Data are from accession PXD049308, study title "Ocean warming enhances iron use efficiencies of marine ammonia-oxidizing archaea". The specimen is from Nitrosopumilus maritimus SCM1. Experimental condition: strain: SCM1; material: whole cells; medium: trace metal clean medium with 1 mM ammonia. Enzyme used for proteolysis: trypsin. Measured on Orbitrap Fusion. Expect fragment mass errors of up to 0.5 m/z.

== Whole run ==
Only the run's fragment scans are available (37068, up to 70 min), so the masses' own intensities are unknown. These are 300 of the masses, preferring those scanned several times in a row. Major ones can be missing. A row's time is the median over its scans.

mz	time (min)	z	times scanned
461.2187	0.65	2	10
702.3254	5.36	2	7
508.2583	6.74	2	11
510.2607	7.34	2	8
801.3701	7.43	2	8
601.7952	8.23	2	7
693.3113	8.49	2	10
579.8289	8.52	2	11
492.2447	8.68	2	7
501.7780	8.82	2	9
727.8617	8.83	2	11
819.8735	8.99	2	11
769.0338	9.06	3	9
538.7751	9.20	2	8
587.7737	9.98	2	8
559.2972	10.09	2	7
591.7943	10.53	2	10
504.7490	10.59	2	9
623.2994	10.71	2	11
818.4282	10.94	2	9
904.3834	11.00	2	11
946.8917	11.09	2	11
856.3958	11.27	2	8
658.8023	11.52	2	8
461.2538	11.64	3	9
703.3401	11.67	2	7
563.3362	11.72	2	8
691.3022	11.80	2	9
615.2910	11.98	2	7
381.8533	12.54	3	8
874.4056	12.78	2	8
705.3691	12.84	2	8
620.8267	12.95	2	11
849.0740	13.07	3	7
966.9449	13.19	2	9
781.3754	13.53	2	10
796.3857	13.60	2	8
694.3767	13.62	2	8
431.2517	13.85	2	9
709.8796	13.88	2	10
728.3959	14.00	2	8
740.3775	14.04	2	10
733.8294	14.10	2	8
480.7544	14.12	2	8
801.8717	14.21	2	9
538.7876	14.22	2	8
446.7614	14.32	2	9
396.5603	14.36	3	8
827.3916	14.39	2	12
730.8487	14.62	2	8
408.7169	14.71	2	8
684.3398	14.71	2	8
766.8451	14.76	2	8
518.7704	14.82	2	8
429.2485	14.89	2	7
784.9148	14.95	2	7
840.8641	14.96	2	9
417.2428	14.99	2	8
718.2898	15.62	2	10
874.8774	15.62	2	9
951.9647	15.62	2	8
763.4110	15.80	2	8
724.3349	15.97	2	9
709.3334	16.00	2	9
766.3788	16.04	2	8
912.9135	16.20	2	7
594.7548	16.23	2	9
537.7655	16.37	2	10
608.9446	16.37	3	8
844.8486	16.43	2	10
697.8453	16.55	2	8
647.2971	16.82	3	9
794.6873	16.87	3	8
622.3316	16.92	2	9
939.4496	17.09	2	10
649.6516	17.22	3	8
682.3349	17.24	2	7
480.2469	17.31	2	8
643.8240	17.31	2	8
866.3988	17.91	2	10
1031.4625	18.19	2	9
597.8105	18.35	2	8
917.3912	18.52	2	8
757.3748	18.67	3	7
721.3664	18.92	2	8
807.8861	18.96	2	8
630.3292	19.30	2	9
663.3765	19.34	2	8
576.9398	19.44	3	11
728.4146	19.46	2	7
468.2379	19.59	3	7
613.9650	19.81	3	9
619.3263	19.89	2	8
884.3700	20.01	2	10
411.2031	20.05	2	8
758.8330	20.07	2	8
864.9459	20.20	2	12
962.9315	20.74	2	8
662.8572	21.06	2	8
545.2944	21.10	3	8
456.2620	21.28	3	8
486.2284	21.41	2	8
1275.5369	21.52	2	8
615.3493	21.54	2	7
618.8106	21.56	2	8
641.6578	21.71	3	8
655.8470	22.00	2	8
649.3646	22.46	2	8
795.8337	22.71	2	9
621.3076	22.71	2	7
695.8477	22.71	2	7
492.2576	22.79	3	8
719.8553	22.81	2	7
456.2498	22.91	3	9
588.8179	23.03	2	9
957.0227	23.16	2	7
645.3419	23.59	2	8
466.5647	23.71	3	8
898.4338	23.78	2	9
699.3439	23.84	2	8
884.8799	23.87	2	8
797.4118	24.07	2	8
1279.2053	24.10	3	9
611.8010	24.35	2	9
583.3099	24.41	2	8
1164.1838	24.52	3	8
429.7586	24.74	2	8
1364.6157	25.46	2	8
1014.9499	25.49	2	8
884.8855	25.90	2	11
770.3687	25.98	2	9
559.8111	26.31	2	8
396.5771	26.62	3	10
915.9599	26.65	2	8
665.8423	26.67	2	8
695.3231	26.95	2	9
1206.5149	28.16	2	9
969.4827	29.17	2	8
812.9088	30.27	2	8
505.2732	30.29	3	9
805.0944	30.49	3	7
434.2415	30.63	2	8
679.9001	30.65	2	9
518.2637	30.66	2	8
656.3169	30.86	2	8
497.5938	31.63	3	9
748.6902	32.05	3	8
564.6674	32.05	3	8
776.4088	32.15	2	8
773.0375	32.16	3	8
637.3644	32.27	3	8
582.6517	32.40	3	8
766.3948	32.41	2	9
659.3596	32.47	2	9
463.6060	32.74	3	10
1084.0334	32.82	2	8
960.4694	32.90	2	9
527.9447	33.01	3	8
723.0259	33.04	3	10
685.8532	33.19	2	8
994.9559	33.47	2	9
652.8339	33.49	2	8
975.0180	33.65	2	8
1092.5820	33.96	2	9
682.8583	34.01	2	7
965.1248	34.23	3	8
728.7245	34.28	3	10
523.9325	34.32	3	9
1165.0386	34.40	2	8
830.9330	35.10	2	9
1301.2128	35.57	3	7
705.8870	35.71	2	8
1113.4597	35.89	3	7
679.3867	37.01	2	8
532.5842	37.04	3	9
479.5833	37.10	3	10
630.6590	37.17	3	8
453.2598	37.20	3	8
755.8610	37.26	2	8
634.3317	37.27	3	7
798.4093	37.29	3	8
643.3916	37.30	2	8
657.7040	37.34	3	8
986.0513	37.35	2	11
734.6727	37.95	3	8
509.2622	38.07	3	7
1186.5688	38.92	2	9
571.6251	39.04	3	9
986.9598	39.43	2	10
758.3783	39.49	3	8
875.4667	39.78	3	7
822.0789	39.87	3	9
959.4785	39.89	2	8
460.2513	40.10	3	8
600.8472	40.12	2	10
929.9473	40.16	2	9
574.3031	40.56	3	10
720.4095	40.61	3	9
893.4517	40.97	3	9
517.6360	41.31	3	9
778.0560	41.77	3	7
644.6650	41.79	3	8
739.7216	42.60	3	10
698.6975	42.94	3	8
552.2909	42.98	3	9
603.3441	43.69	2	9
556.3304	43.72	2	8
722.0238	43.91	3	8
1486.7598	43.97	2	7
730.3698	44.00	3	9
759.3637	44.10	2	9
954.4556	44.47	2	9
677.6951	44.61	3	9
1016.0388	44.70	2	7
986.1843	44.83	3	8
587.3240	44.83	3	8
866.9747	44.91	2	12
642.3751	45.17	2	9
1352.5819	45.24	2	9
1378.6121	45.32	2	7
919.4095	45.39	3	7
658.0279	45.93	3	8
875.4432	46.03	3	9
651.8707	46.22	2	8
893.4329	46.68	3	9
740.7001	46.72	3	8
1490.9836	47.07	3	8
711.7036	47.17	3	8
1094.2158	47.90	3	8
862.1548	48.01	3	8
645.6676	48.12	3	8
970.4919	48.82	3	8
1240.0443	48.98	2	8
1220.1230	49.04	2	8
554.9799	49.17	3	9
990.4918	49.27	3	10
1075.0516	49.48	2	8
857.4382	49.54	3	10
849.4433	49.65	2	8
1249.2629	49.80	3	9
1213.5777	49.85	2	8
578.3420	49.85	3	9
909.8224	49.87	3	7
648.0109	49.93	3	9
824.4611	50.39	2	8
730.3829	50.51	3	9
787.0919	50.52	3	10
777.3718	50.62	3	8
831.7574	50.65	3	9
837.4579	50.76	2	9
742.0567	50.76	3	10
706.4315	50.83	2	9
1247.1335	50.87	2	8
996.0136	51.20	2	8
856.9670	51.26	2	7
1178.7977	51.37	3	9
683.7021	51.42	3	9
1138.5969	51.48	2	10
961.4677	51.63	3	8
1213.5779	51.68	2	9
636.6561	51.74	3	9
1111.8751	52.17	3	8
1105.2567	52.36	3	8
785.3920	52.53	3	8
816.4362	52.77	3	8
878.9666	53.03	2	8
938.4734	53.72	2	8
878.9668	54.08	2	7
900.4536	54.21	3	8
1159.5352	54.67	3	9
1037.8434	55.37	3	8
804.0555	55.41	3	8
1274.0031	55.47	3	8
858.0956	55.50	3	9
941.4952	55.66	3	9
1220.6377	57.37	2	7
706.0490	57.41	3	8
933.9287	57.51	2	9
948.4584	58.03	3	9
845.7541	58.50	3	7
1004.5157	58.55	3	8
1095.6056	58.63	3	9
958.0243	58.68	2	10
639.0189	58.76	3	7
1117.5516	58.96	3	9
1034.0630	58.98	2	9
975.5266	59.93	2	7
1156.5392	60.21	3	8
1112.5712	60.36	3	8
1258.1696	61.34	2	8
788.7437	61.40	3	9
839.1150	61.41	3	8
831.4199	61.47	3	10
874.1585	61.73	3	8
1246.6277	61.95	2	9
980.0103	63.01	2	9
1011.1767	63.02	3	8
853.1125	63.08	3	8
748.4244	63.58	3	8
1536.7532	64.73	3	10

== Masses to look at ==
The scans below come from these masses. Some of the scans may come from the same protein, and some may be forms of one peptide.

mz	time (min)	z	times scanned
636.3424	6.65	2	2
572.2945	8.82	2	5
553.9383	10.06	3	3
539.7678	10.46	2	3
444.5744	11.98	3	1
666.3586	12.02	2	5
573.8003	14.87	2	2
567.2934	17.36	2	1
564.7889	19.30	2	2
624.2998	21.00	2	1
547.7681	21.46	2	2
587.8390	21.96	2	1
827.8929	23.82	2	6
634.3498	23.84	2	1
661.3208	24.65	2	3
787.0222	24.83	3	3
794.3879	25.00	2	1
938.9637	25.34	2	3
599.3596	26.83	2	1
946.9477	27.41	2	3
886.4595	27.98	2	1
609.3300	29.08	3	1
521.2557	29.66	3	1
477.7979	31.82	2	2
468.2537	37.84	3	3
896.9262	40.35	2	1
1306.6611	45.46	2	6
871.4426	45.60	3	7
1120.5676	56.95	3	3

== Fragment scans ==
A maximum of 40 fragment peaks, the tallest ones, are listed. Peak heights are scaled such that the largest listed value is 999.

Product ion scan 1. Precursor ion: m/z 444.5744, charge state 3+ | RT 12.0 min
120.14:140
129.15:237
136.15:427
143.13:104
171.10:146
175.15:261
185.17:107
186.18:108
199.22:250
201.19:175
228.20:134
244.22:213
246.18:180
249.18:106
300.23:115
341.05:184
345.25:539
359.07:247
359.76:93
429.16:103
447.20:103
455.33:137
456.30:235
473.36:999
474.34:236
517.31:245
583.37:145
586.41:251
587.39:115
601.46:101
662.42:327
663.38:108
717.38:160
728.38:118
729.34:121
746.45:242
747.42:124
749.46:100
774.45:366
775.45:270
Peptide matches:
- GKNPGEYIQVAR 99%
Protein: Pyridoxal-5'-phosphate-dependent protein beta subunit (Nmar_1517, A9A4V9)
Interpreted peaks: 175.15 is y1; 246.18 is y2; 345.25 is y3; 473.36 is y4; 586.41 is y5; 749.46 is y6; 186.18 is b2; 300.23 is b3; 199.22 is b4^2; 583.37 is b6; 746.45 is b7; 455.33 is y4-18; 456.30 is y4-17; 728.38 is b7-18; 136.15 is imm(Y); 474.34 is y4 isotope; 587.39 is y5 isotope; 747.42 is b7 isotope

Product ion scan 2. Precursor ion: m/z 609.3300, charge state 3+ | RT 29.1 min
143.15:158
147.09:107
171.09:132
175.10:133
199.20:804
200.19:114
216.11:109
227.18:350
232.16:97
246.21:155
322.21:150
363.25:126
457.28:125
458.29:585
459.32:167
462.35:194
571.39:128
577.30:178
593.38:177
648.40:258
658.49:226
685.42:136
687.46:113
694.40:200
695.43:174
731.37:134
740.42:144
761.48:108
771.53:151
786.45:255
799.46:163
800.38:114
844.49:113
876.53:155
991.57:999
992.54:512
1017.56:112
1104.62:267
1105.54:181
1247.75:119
Peptide matches:
- GIVTQSLNGGITNLPEGR 90%
Protein: Pyridoxal-5'-phosphate-dependent protein beta subunit (Nmar_1517, A9A4V9)
Interpreted peaks: 175.10 is y1; 232.16 is y2; 458.29 is y4; 571.39 is y5; 685.42 is y6; 786.45 is y7; 171.09 is b2; 143.15 is a2; 459.32 is y4 isotope

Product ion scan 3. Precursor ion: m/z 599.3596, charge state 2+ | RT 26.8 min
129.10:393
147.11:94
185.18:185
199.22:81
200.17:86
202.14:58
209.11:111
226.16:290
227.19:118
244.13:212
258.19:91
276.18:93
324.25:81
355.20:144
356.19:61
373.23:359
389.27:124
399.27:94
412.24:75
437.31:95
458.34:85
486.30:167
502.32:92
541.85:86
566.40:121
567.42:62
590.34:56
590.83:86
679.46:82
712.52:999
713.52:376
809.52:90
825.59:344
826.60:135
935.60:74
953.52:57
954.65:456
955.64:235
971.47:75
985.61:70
Peptide matches:
- DKEIPLLLEK 99%
Protein: Transketolase central region (Nmar_0300, A9A412)
Interpreted peaks: 147.11 is y1; 276.18 is y2; 389.27 is y3; 502.32 is y4; 712.52 is y6; 825.59 is y7; 954.65 is y8; 541.85 is y9^2; 244.13 is b2; 373.23 is b3; 486.30 is b4; 809.52 is b7; 129.10 is y1-18; 258.19 is y2-18; 226.16 is b2-18; 355.20 is b3-18; 566.40 is b5-17; 679.46 is b6-17; 458.34 is a4; 590.34 is parent-18^2; 713.52 is y6 isotope; 826.60 is y7 isotope; 955.64 is y8 isotope

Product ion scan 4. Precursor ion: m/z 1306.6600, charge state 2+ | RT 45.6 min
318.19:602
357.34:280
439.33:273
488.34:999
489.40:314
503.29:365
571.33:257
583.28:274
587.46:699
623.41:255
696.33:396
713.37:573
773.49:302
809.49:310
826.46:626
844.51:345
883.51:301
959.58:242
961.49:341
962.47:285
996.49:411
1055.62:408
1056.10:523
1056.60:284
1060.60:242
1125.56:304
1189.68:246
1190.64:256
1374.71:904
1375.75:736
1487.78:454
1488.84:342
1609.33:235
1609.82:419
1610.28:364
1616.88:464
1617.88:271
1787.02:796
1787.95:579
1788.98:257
Peptide matches:
- DSDANPLLGLELGQETDASVVGLNGK 99%
Protein: Small ribosomal subunit protein eS6 (rps6e, A9A110)
Interpreted peaks: 488.34 is y5; 587.46 is y6; 773.49 is y8; 844.51 is y9; 959.58 is y10; 1060.60 is y11; 1189.68 is y12; 1374.71 is y14; 1487.78 is y15; 1616.88 is y16; 1787.02 is y18; 1055.62 is y21^2; 503.29 is b5; 713.37 is b7; 826.46 is b8; 883.51 is b9; 996.49 is b10; 1125.56 is b11; 583.28 is b6-17; 696.33 is b7-17; 318.19 is y3 or b3; 489.40 is y5 isotope; 1375.75 is y14 isotope; 1488.84 is y15 isotope; 1617.88 is y16 isotope; 1787.95 is y18 isotope

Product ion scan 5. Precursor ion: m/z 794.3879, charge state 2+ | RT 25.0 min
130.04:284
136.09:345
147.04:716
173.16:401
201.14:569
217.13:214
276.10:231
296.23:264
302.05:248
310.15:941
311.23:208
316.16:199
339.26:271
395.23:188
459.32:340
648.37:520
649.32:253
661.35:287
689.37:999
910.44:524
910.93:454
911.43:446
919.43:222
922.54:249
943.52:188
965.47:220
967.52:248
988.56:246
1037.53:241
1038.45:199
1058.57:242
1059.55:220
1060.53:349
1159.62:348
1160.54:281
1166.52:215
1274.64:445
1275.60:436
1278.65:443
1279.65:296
Peptide matches:
- LSLDTDASHPLQYQ 99%
Protein: phosphomevalonate dehydratase (Nmar_0054, A9A545)
Interpreted peaks: 147.04 is y1; 310.15 is y2; 648.37 is y5; 943.52 is y8; 1058.57 is y9; 1159.62 is y10; 1274.64 is y11; 201.14 is b2; 1037.53 is b10; 1278.65 is b12; 130.04 is y1-17; 296.23 is b3-18; 922.54 is b9-18; 173.16 is a2; 136.09 is imm(Y); 649.32 is y5 isotope; 1038.45 is b10 isotope; 1160.54 is y10 isotope; 1275.60 is y11 isotope; 1279.65 is b12 isotope

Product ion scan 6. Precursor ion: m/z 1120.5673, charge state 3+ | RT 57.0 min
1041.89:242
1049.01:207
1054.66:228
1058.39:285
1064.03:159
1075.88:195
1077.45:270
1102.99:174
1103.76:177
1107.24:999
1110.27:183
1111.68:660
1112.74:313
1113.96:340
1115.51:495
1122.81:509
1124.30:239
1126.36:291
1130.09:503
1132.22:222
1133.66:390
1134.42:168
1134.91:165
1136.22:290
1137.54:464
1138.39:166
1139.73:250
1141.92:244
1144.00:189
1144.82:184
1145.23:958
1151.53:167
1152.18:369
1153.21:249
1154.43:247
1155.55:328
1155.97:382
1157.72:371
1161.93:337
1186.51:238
Peptide matches:
- ADLTVATGC(+57.02)ALANIPLVVLPDEEFSSINNGMK 50%
- other 50%
Protein: phosphomevalonate dehydratase (Nmar_0054, A9A545), if the peptide is right
Interpreted peaks: no ion series assigned

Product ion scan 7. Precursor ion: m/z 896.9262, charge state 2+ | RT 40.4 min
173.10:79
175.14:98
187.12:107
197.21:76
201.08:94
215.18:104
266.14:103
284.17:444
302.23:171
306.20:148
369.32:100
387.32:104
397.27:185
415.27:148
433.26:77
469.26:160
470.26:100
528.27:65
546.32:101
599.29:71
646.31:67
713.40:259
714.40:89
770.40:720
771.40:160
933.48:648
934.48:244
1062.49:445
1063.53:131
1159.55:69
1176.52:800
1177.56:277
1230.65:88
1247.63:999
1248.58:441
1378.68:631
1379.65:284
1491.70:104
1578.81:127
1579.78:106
Peptide matches:
- LTSLMANEYGPFYMR 99%
Protein: Transketolase central region (Nmar_0300, A9A412)
Interpreted peaks: 175.14 is y1; 306.20 is y2; 469.26 is y3; 713.40 is y5; 770.40 is y6; 933.48 is y7; 1062.49 is y8; 1176.52 is y9; 1247.63 is y10; 1378.68 is y11; 1491.70 is y12; 1578.81 is y13; 215.18 is b2; 302.23 is b3; 415.27 is b4; 546.32 is b5; 1230.65 is y10-17; 197.21 is b2-18; 284.17 is b3-18; 397.27 is b4-18; 528.27 is b5-18; 187.12 is a2; 387.32 is a4; 771.40 is y6 isotope; 934.48 is y7 isotope; 1248.58 is y10 isotope; 1379.65 is y11 isotope; 1579.78 is y13 isotope

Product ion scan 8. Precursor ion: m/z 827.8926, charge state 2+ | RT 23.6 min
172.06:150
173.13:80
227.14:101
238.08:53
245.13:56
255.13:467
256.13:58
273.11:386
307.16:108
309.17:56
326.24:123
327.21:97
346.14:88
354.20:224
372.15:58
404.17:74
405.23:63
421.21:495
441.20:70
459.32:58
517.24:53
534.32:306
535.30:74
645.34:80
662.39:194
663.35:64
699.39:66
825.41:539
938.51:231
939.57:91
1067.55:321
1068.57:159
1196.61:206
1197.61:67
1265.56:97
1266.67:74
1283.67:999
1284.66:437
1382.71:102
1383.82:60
Peptide matches:
- GNTVSEEIYQINC(+57.02)K 99%
Protein: Small ribosomal subunit protein eS6 (rps6e, A9A110)
Interpreted peaks: 307.16 is y2; 421.21 is y3; 534.32 is y4; 662.39 is y5; 825.41 is y6; 938.51 is y7; 1067.55 is y8; 1196.61 is y9; 1283.67 is y10; 1382.71 is y11; 172.06 is b2; 273.11 is b3; 372.15 is b4; 459.32 is b5; 404.17 is y3-17; 517.24 is y4-17; 645.34 is y5-17; 1265.56 is y10-18; 255.13 is b3-18; 354.20 is b4-18; 441.20 is b5-18; 699.39 is b7-18; 245.13 is a3; 535.30 is y4 isotope; 663.35 is y5 isotope; 939.57 is y7 isotope; 1068.57 is y8 isotope; 1197.61 is y9 isotope; 1284.66 is y10 isotope; 1383.82 is y11 isotope

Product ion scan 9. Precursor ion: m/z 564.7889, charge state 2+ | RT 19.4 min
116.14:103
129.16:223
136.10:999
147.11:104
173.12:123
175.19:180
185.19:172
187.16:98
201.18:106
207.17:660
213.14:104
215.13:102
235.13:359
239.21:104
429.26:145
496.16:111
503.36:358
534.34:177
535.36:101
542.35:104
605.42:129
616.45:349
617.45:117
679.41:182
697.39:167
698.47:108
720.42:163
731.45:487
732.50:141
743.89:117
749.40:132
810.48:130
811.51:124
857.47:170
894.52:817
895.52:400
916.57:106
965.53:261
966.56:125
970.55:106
Peptide matches:
- YAYDITQVR 99%
Protein: Phosphate uptake regulator, PhoU (Nmar_0484, A9A194)
Interpreted peaks: 175.19 is y1; 503.36 is y4; 616.45 is y5; 731.45 is y6; 894.52 is y7; 965.53 is y8; 235.13 is b2; 207.17 is a2; 617.45 is y5 isotope; 732.50 is y6 isotope; 895.52 is y7 isotope; 966.56 is y8 isotope

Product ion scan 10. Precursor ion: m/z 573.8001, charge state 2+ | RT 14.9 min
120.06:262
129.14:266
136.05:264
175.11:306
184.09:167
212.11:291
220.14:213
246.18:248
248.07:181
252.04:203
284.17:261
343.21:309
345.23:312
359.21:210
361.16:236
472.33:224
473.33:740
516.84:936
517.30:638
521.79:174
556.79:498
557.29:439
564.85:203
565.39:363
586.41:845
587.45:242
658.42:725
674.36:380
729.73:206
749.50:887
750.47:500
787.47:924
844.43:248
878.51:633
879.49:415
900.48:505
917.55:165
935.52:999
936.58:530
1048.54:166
Against scan 1, this peptide measures about 185.12 Da lighter. The peaks in common include scan 1's y1, y2, y3, y4, y5 and y6.
Peptide matches:
- NPGEYIQVAR 99%
Protein: Pyridoxal-5'-phosphate-dependent protein beta subunit (Nmar_1517, A9A4V9)
Interpreted peaks: 175.11 is y1; 246.18 is y2; 345.23 is y3; 473.33 is y4; 586.41 is y5; 749.50 is y6; 878.51 is y7; 935.52 is y8; 516.84 is y9^2; 212.11 is b2; 674.36 is b6; 917.55 is y8-18; 252.04 is b3-17; 184.09 is a2; 564.85 is parent-18^2; 136.05 is imm(Y); 587.45 is y5 isotope; 750.47 is y6 isotope; 879.49 is y7 isotope; 936.58 is y8 isotope

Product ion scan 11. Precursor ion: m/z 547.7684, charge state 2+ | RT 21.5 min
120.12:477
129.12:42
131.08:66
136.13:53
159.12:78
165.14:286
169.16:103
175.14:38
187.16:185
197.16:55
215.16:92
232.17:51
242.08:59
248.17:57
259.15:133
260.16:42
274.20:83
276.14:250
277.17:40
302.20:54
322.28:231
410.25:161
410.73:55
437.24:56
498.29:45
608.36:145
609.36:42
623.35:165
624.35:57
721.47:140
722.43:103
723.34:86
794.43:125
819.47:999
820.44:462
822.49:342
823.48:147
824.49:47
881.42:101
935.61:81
Peptide matches:
- FQPVADDFR 99%
Protein: Phosphate uptake regulator, PhoU (Nmar_0484, A9A194)
Interpreted peaks: 175.14 is y1; 322.28 is y2; 437.24 is y3; 623.35 is y5; 722.43 is y6; 819.47 is y7; 410.25 is y7^2; 276.14 is b2; 259.15 is b2-17; 248.17 is a2; 624.35 is y5 isotope; 820.44 is y7 isotope

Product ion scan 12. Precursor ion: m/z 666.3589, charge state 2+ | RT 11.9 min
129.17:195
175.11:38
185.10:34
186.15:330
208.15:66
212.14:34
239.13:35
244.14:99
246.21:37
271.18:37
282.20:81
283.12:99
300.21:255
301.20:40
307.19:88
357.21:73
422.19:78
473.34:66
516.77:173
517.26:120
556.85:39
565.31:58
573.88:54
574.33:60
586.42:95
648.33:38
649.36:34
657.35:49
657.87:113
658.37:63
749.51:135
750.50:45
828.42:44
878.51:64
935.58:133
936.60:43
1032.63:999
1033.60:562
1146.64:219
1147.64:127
Same neutral mass as scan 1, at another charge and at about the same time. Recurring here: scan 1's b2, b3, y1, y2, y4, y5 and y6.
Peptide matches:
- GKNPGEYIQVAR 99%
Protein: Pyridoxal-5'-phosphate-dependent protein beta subunit (Nmar_1517, A9A4V9)
Interpreted peaks: 175.11 is y1; 246.21 is y2; 473.34 is y4; 586.42 is y5; 749.51 is y6; 878.51 is y7; 935.58 is y8; 1032.63 is y9; 516.77 is y9^2; 1146.64 is y10; 573.88 is y10^2; 186.15 is b2; 300.21 is b3; 282.20 is b3-18; 283.12 is b3-17; 565.31 is b6-18; 657.35 is parent-18^2; 750.50 is y6 isotope; 936.60 is y8 isotope; 1033.60 is y9 isotope; 1147.64 is y10 isotope

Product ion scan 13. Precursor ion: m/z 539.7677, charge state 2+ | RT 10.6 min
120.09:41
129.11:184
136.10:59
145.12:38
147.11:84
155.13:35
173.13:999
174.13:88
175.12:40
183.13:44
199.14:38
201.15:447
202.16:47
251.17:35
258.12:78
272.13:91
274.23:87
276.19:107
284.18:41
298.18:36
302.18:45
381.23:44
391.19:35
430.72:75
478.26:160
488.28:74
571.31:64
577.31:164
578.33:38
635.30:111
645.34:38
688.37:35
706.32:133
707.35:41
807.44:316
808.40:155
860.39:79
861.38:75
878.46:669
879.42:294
Peptide matches:
- SLATEVSDEK 99%
Protein: Flavin prenyltransferase UbiX (ubiX, A9A5F6)
Interpreted peaks: 147.11 is y1; 276.19 is y2; 391.19 is y3; 478.26 is y4; 577.31 is y5; 706.32 is y6; 807.44 is y7; 878.46 is y8; 201.15 is b2; 272.13 is b3; 129.11 is y1-18; 258.12 is y2-18; 860.39 is y8-18; 183.13 is b2-18; 173.13 is a2; 578.33 is y5 isotope; 707.35 is y6 isotope; 808.40 is y7 isotope; 879.42 is y8 isotope

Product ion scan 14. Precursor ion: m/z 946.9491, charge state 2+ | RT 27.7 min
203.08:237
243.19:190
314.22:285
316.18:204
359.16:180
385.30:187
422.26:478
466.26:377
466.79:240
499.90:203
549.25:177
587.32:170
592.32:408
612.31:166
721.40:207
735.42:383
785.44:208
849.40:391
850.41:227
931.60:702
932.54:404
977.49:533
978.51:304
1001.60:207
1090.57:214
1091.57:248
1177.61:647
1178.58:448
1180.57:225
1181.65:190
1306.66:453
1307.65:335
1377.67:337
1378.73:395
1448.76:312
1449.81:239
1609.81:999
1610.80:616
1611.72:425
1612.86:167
Peptide matches:
- MALEAAESLQQEGISC(+57.02)R 99%
Protein: Transketolase central region (Nmar_0300, A9A412)
Interpreted peaks: 422.26 is y3; 592.32 is y5; 721.40 is y6; 849.40 is y7; 977.49 is y8; 1090.57 is y9; 1177.61 is y10; 1306.66 is y11; 1377.67 is y12; 1448.76 is y13; 203.08 is b2; 316.18 is b3; 587.32 is b6; 785.44 is b8-18; 850.41 is y7 isotope; 978.51 is y8 isotope; 1178.58 is y10 isotope; 1307.65 is y11 isotope; 1449.81 is y13 isotope

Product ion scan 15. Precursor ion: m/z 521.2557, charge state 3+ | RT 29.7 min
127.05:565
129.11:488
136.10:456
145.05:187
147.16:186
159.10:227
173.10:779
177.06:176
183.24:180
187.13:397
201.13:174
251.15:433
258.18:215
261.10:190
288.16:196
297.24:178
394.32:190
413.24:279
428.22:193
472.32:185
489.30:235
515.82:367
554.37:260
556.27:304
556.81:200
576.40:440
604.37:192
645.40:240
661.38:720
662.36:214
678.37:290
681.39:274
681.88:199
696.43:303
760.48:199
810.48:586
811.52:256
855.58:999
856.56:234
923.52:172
Peptide matches:
- GDDYSTLNGLLHEK 99%
Protein: CBS domain containing protein (Nmar_1007, A9A3H1)
Interpreted peaks: 147.16 is y1; 413.24 is y3; 696.43 is y6; 810.48 is y7; 556.27 is y10^2; 173.10 is b2; 288.16 is b3; 129.11 is y1-18; 258.18 is y2-18; 678.37 is y6-18; 145.05 is a2; 923.52 is y8 or b9; 136.10 is imm(Y); 811.52 is y7 isotope

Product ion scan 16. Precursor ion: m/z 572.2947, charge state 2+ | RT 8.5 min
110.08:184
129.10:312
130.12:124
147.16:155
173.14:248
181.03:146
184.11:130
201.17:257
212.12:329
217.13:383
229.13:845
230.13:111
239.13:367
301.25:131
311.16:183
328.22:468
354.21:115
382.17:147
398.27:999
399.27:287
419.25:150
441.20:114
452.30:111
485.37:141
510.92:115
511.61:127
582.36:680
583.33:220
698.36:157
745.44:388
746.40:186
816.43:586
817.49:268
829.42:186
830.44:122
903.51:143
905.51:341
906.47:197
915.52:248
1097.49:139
Peptide matches:
- NNVAYPSPPGK 99%
Protein: Transketolase central region (Nmar_0300, A9A412)
Interpreted peaks: 147.16 is y1; 301.25 is y3; 398.27 is y4; 485.37 is y5; 582.36 is y6; 745.44 is y7; 816.43 is y8; 915.52 is y9; 229.13 is b2; 328.22 is b3; 399.27 is b4; 746.40 is b7; 129.10 is y1-18; 212.12 is b2-17; 311.16 is b3-17; 382.17 is b4-17; 201.17 is a2; 583.33 is y6 isotope; 817.49 is y8 isotope

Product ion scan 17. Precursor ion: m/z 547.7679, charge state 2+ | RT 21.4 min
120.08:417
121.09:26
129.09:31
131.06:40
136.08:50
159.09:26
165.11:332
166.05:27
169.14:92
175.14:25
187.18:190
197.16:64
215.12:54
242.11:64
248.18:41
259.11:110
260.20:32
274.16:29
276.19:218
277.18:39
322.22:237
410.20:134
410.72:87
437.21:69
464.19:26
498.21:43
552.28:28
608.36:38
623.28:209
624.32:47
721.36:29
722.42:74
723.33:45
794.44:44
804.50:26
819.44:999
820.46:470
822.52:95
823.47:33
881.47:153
Same precursor as scan 11 and at about the same time. Shared peaks include scan 11's b2, y1, y2, y3, y5, y6, y7 and y7^2.
Peptide matches:
- FQPVADDFR 99%
Protein: Phosphate uptake regulator, PhoU (Nmar_0484, A9A194)
Interpreted peaks: 175.14 is y1; 322.22 is y2; 437.21 is y3; 552.28 is y4; 623.28 is y5; 722.42 is y6; 819.44 is y7; 410.20 is y7^2; 276.19 is b2; 259.11 is b2-17; 248.18 is a2; 624.32 is y5 isotope; 723.33 is y6 isotope; 820.46 is y7 isotope

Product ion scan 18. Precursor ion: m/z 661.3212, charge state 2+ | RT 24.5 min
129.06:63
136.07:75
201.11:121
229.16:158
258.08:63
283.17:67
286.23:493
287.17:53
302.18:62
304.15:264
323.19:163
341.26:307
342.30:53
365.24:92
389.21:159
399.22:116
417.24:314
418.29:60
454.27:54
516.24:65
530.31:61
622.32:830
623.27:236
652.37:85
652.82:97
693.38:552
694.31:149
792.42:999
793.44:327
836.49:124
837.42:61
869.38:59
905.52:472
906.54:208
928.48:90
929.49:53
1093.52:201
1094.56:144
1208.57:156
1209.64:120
Peptide matches:
- IDGMIVAPC(+57.02)SMK 99%
Protein: Flavin prenyltransferase UbiX (ubiX, A9A5F6)
Interpreted peaks: 365.24 is y3; 622.32 is y5; 693.38 is y6; 792.42 is y7; 905.52 is y8; 1093.52 is y10; 1208.57 is y11; 229.16 is b2; 286.23 is b3; 417.24 is b4; 530.31 is b5; 129.06 is y1-18; 399.22 is b4-18; 201.11 is a2; 258.08 is a3; 389.21 is a4; 652.37 is parent-18^2; 418.29 is b4 isotope; 623.27 is y5 isotope; 694.31 is y6 isotope; 793.44 is y7 isotope; 906.54 is y8 isotope; 1094.56 is y10 isotope; 1209.64 is y11 isotope

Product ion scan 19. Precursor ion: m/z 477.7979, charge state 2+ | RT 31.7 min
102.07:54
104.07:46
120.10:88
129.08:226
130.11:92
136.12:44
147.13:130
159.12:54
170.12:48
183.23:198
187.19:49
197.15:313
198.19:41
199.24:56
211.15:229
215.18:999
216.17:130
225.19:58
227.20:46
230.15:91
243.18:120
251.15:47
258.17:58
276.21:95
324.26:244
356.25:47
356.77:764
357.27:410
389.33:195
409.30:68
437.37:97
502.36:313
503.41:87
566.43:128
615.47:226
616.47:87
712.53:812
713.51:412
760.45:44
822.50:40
Against scan 3, the neutral mass is about 243.12 Da lighter. The peaks in common include scan 3's y1, y2, y3, y4 and y6. Shifted by that mass: that scan's b4 to 243.18 (b2 here), b7 to 566.43 (b5 here).
Peptide matches:
- EIPLLLEK 99%
Protein: Transketolase central region (Nmar_0300, A9A412)
Interpreted peaks: 147.13 is y1; 276.21 is y2; 389.33 is y3; 502.36 is y4; 615.47 is y5; 712.53 is y6; 356.77 is y6^2; 243.18 is b2; 566.43 is b5; 129.08 is y1-18; 258.17 is y2-18; 225.19 is b2-18; 102.07 is a1; 215.18 is a2; 503.41 is y4 isotope; 616.47 is y5 isotope; 713.51 is y6 isotope

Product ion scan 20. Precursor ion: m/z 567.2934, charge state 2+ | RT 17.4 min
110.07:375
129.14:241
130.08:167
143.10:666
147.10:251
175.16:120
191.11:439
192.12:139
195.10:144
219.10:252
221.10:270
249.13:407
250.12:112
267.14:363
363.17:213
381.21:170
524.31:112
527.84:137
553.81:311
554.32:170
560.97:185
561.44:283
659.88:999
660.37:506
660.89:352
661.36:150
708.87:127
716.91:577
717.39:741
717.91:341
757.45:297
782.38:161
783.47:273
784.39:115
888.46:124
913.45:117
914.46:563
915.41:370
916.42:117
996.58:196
Peptide matches:
- HGITSFNMVK 90%
Protein: Transketolase central region (Nmar_0300, A9A412)
Interpreted peaks: 147.10 is y1; 363.17 is y6^2; 996.58 is y9; 195.10 is b2; 757.45 is b7; 888.46 is b8; 129.14 is y1-18; 381.21 is a4

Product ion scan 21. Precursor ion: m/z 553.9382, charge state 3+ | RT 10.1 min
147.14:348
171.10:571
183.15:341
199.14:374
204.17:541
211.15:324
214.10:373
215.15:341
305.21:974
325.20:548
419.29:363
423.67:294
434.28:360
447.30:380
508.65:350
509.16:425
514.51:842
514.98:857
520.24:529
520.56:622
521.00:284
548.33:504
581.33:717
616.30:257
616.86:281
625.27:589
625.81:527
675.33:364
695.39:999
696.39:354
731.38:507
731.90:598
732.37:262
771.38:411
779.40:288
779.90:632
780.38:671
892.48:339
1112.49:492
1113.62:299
Peptide matches:
- TPLVHSDSQNFETGK 99%
Protein: Transketolase central region (Nmar_0300, A9A412)
Interpreted peaks: 147.14 is y1; 204.17 is y2; 305.21 is y3; 434.28 is y4; 581.33 is y5; 695.39 is y6; 1112.49 is y10; 625.27 is y11^2; 731.38 is y13^2; 779.90 is y14^2; 520.56 is y14^3; 199.14 is b2; 548.33 is b5; 419.29 is b8^2; 616.30 is y11-18^2; 171.10 is a2; 696.39 is y6 isotope; 1113.62 is y10 isotope

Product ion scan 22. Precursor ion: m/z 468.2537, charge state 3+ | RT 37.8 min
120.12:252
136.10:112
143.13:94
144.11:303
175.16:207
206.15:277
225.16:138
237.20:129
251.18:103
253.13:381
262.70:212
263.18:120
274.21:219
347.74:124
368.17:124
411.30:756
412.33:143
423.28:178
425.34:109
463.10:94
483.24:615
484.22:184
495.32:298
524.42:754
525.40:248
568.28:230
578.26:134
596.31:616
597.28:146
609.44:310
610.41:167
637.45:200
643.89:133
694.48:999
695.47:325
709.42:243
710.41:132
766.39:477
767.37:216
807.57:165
Peptide matches:
- DHDDILGILHVR 99%
Protein: CBS domain containing protein (Nmar_1007, A9A3H1)
Interpreted peaks: 175.16 is y1; 274.21 is y2; 411.30 is y3; 206.15 is y3^2; 524.42 is y4; 262.70 is y4^2; 637.45 is y5; 694.48 is y6; 347.74 is y6^2; 807.57 is y7; 253.13 is b2; 368.17 is b3; 483.24 is b4; 596.31 is b5; 709.42 is b6; 766.39 is b7; 578.26 is b5-18; 225.16 is a2; 568.28 is a5; 412.33 is y3 isotope; 484.22 is b4 isotope; 525.40 is y4 isotope; 597.28 is b5 isotope; 695.47 is y6 isotope; 710.41 is b6 isotope; 767.37 is b7 isotope

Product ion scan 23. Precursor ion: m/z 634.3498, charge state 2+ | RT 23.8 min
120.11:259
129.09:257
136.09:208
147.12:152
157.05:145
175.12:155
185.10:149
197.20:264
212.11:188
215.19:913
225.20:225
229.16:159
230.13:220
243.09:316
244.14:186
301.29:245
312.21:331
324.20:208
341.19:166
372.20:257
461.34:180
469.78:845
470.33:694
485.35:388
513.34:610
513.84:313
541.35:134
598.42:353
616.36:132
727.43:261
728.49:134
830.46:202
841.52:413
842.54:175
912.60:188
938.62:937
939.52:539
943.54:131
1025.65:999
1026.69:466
Peptide matches:
- EISPNEIIAGPK 99%
Protein: tRNA carboxymethyluridine synthase (Nmar_0579, A9A262)
Interpreted peaks: 147.12 is y1; 301.29 is y3; 372.20 is y4; 485.35 is y5; 598.42 is y6; 727.43 is y7; 841.52 is y8; 938.62 is y9; 469.78 is y9^2; 1025.65 is y10; 243.09 is b2; 541.35 is b5; 129.09 is y1-18; 225.20 is b2-18; 312.21 is b3-18; 215.19 is a2; 513.34 is y10^2 or a5; 728.49 is y7 isotope; 842.54 is y8 isotope; 939.52 is y9 isotope; 1026.69 is y10 isotope

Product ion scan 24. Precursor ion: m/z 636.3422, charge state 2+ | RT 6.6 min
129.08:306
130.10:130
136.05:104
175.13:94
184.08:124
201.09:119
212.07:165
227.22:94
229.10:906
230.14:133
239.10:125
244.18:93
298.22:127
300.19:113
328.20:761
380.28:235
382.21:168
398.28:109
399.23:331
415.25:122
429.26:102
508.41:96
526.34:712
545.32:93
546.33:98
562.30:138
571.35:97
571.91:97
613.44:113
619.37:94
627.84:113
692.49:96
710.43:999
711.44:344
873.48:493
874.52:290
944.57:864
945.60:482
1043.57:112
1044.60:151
Against scan 16, the neutral mass is about 128.10 Da heavier. The peaks in common include scan 16's b2, b3 and b4. Shifted by that mass: that scan's y3 to 429.26 (y4 here), y4 to 526.34 (y5 here), y5 to 613.44 (y6 here), y6 to 710.43 (y7 here), y7 to 873.48 (y8 here).
Peptide matches:
- NNVAYPSPPGKK 99%
Protein: Transketolase central region (Nmar_0300, A9A412)
Interpreted peaks: 429.26 is y4; 526.34 is y5; 613.44 is y6; 710.43 is y7; 873.48 is y8; 944.57 is y9; 1043.57 is y10; 229.10 is b2; 328.20 is b3; 399.23 is b4; 562.30 is b5; 129.08 is y1-18; 508.41 is y5-18; 298.22 is y6-18^2; 692.49 is y7-18; 212.07 is b2-17; 382.21 is b4-17; 545.32 is b5-17; 201.09 is a2; 300.19 is a3; 136.05 is imm(Y); 711.44 is y7 isotope; 874.52 is y8 isotope; 945.60 is y9 isotope

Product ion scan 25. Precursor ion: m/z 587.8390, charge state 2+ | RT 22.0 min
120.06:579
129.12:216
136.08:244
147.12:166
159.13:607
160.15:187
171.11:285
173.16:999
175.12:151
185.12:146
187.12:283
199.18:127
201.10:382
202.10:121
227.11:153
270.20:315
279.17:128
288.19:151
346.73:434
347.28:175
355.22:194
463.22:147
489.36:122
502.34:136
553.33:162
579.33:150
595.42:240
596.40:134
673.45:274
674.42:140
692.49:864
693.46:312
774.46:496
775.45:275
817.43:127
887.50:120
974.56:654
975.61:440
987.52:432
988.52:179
Peptide matches:
- SISLTGPTTLGK 90%
Protein: non-specific serine/threonine protein kinase (Nmar_1783, A9A3X9)
Interpreted peaks: 147.12 is y1; 673.45 is y7; 774.46 is y8; 887.50 is y9; 974.56 is y10; 201.10 is b2; 288.19 is b3; 502.34 is b5; 129.12 is y1-18; 187.12 is y2-17; 270.20 is b3-18; 173.16 is a2; 674.42 is y7 isotope; 775.45 is y8 isotope; 975.61 is y10 isotope

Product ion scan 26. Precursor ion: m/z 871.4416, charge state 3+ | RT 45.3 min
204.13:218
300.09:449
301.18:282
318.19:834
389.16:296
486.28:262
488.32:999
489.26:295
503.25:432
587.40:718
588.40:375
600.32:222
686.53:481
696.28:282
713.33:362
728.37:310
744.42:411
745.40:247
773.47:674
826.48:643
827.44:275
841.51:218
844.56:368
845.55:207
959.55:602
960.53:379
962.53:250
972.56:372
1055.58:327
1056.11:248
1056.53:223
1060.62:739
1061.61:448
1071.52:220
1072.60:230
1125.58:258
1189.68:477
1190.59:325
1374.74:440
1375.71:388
Same neutral mass as scan 4, at another charge and at about the same time. The peaks in common include scan 4's y6, y8, y9, y10, y11, y12, y14 and y21^2.
Peptide matches:
- DSDANPLLGLELGQETDASVVGLNGK 99%
Protein: Small ribosomal subunit protein eS6 (rps6e, A9A110)
Interpreted peaks: 204.13 is y2; 488.32 is y5; 587.40 is y6; 686.53 is y7; 773.47 is y8; 844.56 is y9; 959.55 is y10; 1060.62 is y11; 1189.68 is y12; 1374.74 is y14; 744.42 is y15^2; 1055.58 is y21^2; 389.16 is b4; 503.25 is b5; 600.32 is b6; 713.33 is b7; 826.48 is b8; 1125.58 is b11; 300.09 is b3-18; 486.28 is b5-17; 696.28 is b7-17; 318.19 is y3 or b3; 489.26 is y5 isotope; 845.55 is y9 isotope; 960.53 is y10 isotope; 1061.61 is y11 isotope; 1190.59 is y12 isotope; 1375.71 is y14 isotope

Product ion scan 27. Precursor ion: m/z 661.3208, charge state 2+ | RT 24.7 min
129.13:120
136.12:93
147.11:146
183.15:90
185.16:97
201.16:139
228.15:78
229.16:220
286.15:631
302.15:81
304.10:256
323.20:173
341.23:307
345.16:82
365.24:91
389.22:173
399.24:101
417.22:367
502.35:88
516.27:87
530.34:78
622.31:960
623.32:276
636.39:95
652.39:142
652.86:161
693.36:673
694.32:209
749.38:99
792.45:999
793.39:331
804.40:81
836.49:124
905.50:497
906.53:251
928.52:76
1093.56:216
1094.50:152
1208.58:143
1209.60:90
The same precursor as scan 18 and at about the same time. Recurring here: that scan's b5, y3, y5, y6, y7, y8, y10 and y11.
Peptide matches:
- IDGMIVAPC(+57.02)SMK 99%
Protein: Flavin prenyltransferase UbiX (ubiX, A9A5F6)
Interpreted peaks: 147.11 is y1; 365.24 is y3; 622.31 is y5; 693.36 is y6; 792.45 is y7; 905.50 is y8; 1093.56 is y10; 1208.58 is y11; 229.16 is b2; 286.15 is b3; 417.22 is b4; 530.34 is b5; 129.13 is y1-18; 399.24 is b4-18; 201.16 is a2; 389.22 is a4; 502.35 is a5; 652.39 is parent-18^2; 623.32 is y5 isotope; 694.32 is y6 isotope; 793.39 is y7 isotope; 906.53 is y8 isotope; 1094.50 is y10 isotope; 1209.60 is y11 isotope

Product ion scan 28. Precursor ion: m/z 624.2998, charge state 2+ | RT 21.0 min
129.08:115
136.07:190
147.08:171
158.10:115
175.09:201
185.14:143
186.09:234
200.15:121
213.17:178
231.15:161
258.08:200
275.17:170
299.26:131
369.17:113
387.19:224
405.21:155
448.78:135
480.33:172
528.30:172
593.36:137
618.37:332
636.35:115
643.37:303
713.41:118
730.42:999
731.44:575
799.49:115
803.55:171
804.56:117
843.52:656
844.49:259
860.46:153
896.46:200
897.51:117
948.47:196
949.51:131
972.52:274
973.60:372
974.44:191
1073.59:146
Peptide matches:
- SSTEISYAFSR 99%
Protein: Phosphate uptake regulator, PhoU (Nmar_0484, A9A194)
Interpreted peaks: 480.33 is y4; 643.37 is y5; 730.42 is y6; 843.52 is y7; 972.52 is y8; 1073.59 is y9; 405.21 is b4; 713.41 is y6-17; 258.08 is b3-18; 387.19 is b4-18; 147.08 is a2; 158.10 is y1-17 or b2-17; 175.09 is b2 or y1; 136.07 is imm(Y); 731.44 is y6 isotope; 844.49 is y7 isotope

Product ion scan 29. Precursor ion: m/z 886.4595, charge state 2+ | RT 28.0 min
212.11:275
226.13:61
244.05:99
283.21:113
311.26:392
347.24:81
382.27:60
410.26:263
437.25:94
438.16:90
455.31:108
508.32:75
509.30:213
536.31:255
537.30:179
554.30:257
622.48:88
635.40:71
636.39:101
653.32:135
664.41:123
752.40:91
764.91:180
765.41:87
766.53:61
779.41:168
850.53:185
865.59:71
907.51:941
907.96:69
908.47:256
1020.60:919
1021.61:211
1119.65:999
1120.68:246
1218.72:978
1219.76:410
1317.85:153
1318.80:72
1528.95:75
Peptide matches:
- ENPNVVVLGADTTDSLK 99%
Protein: Transketolase central region (Nmar_0300, A9A412)
Interpreted peaks: 347.24 is y3; 664.41 is y6; 779.41 is y7; 850.53 is y8; 907.51 is y9; 1020.60 is y10; 1119.65 is y11; 1218.72 is y12; 1317.85 is y13; 1528.95 is y15; 764.91 is y15^2; 244.05 is b2; 455.31 is b4; 554.30 is b5; 653.32 is b6; 752.40 is b7; 865.59 is b8; 226.13 is b2-18; 437.25 is b4-18; 536.31 is b5-18; 635.40 is b6-18; 636.39 is b6-17; 1021.61 is y10 isotope; 1120.68 is y11 isotope; 1219.76 is y12 isotope; 1318.80 is y13 isotope

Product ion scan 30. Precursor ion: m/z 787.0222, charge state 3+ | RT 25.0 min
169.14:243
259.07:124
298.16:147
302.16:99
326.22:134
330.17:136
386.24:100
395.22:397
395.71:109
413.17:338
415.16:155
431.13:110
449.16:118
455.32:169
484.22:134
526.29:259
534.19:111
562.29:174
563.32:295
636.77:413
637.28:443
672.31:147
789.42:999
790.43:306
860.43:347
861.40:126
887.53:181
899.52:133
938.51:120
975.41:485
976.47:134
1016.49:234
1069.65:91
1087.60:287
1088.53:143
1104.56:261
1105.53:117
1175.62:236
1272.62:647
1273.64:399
Peptide matches:
- FDGELPVEEAPAEDAPESAEEK 99%
Protein: Small ribosomal subunit protein eS6 (rps6e, A9A110)
Interpreted peaks: 563.32 is y5; 789.42 is y7; 395.22 is y7^2; 860.43 is y8; 975.41 is y9; 1104.56 is y10; 1175.62 is y11; 1272.62 is y12; 637.28 is y12^2; 672.31 is y13^2; 449.16 is b4; 562.29 is b5; 330.17 is b6^2; 887.53 is b8; 1016.49 is b9; 1087.60 is b10; 302.16 is b3-18; 431.13 is b4-18 or y8^2; 790.43 is y7 isotope; 861.40 is y8 isotope; 976.47 is y9 isotope; 1088.53 is b10 isotope; 1105.53 is y10 isotope; 1273.64 is y12 isotope

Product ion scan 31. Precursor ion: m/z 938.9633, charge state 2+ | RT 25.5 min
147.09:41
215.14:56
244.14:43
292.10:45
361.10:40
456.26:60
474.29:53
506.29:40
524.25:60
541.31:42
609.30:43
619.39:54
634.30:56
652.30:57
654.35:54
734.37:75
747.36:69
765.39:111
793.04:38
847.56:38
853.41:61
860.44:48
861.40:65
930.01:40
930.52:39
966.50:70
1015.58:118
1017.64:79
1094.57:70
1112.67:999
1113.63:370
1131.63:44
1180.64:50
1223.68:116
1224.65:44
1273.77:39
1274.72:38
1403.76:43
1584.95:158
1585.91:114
Peptide matches:
- ITGSDYQPPALTEDEIK 90%
Protein: CBS domain containing protein (Nmar_1007, A9A3H1)
Interpreted peaks: 147.09 is y1; 734.37 is y6; 847.56 is y7; 1015.58 is y9; 1112.67 is y10; 1403.76 is y12; 215.14 is b2; 474.29 is b5; 765.39 is b7; 1094.57 is y10-18; 1223.68 is y11-17; 456.26 is b5-18; 619.39 is b6-18; 747.36 is b7-18; 244.14 is a3; 609.30 is a6; 930.01 is parent-18^2; 1113.63 is y10 isotope; 1224.65 is y11-17 isotope

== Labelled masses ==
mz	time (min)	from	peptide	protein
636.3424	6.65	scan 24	NNVAYPSPPGKK	Transketolase central region (A9A412)
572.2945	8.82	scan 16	NNVAYPSPPGK	Transketolase central region (A9A412)
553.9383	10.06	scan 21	TPLVHSDSQNFETGK	Transketolase central region (A9A412)
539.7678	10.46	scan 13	SLATEVSDEK	ubiX
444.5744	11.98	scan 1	GKNPGEYIQVAR	Pyridoxal-5'-phosphate-dependent protein beta subunit (A9A4V9)
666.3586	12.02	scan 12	GKNPGEYIQVAR	Pyridoxal-5'-phosphate-dependent protein beta subunit (A9A4V9)
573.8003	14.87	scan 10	NPGEYIQVAR	Pyridoxal-5'-phosphate-dependent protein beta subunit (A9A4V9)
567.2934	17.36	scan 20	HGITSFNMVK	Transketolase central region (A9A412)
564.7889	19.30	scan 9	YAYDITQVR	Phosphate uptake regulator, PhoU (A9A194)
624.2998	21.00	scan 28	SSTEISYAFSR	Phosphate uptake regulator, PhoU (A9A194)
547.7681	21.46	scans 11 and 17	FQPVADDFR	Phosphate uptake regulator, PhoU (A9A194)
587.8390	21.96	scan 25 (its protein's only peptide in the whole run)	SISLTGPTTLGK	non-specific serine/threonine protein kinase (A9A3X9) (rests on one peptide)
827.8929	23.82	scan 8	GNTVSEEIYQINC(+57.02)K	rps6e
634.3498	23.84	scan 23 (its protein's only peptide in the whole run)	EISPNEIIAGPK	tRNA carboxymethyluridine synthase (A9A262) (rests on one peptide)
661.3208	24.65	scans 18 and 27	IDGMIVAPC(+57.02)SMK	ubiX
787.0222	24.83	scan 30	FDGELPVEEAPAEDAPESAEEK	rps6e
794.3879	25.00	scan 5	LSLDTDASHPLQYQ	phosphomevalonate dehydratase (A9A545)
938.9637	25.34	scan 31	ITGSDYQPPALTEDEIK	CBS domain containing protein (A9A3H1)
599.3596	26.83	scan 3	DKEIPLLLEK	Transketolase central region (A9A412)
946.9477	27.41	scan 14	MALEAAESLQQEGISC(+57.02)R	Transketolase central region (A9A412)
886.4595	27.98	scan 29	ENPNVVVLGADTTDSLK	Transketolase central region (A9A412)
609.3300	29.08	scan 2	GIVTQSLNGGITNLPEGR	Pyridoxal-5'-phosphate-dependent protein beta subunit (A9A4V9)
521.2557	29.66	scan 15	GDDYSTLNGLLHEK	CBS domain containing protein (A9A3H1)
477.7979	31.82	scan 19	EIPLLLEK	Transketolase central region (A9A412)
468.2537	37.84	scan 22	DHDDILGILHVR	CBS domain containing protein (A9A3H1)
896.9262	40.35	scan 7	LTSLMANEYGPFYMR	Transketolase central region (A9A412)
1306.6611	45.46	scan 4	DSDANPLLGLELGQETDASVVGLNGK	rps6e
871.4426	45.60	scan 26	DSDANPLLGLELGQETDASVVGLNGK	rps6e
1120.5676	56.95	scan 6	ADLTVATGC(+57.02)ALANIPLVVLPDEEFSSINNGMK (only a guess)	phosphomevalonate dehydratase (A9A545), if the peptide is right

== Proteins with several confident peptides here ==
- Scans 1, 2, 10 and 12: 3 peptides of Pyridoxal-5'-phosphate-dependent protein beta subunit (Nmar_1517, A9A4V9). These scans cover residues 484-513 of its 514 residues.
- Scans 3, 7, 14, 16, 19, 20, 21, 24 and 29: 9 peptides of Transketolase central region (Nmar_0300, A9A412). These scans cover residues 23-39, 94-105, 156-170, 176-190, 211-227 and 295-314 of its 324 residues.
- Scans 4, 8, 26 and 30: 3 peptides of Small ribosomal subunit protein eS6 (rps6e, A9A110). These scans cover residues 22-47 and 96-131 of its 137 residues.
- Scans 9, 11, 17 and 28: 3 peptides of Phosphate uptake regulator, PhoU (Nmar_0484, A9A194). These scans cover residues 69-77, 81-91 and 95-103 of its 219 residues.
- Scans 13, 18 and 27: 2 peptides of Flavin prenyltransferase UbiX (ubiX, A9A5F6). These scans cover residues 55-64 and 77-88 of its 185 residues.
- Scans 15, 22 and 31: 3 peptides of CBS domain containing protein (Nmar_1007, A9A3H1). These scans cover residues 153-169, 240-251 and 365-378 of its 422 residues.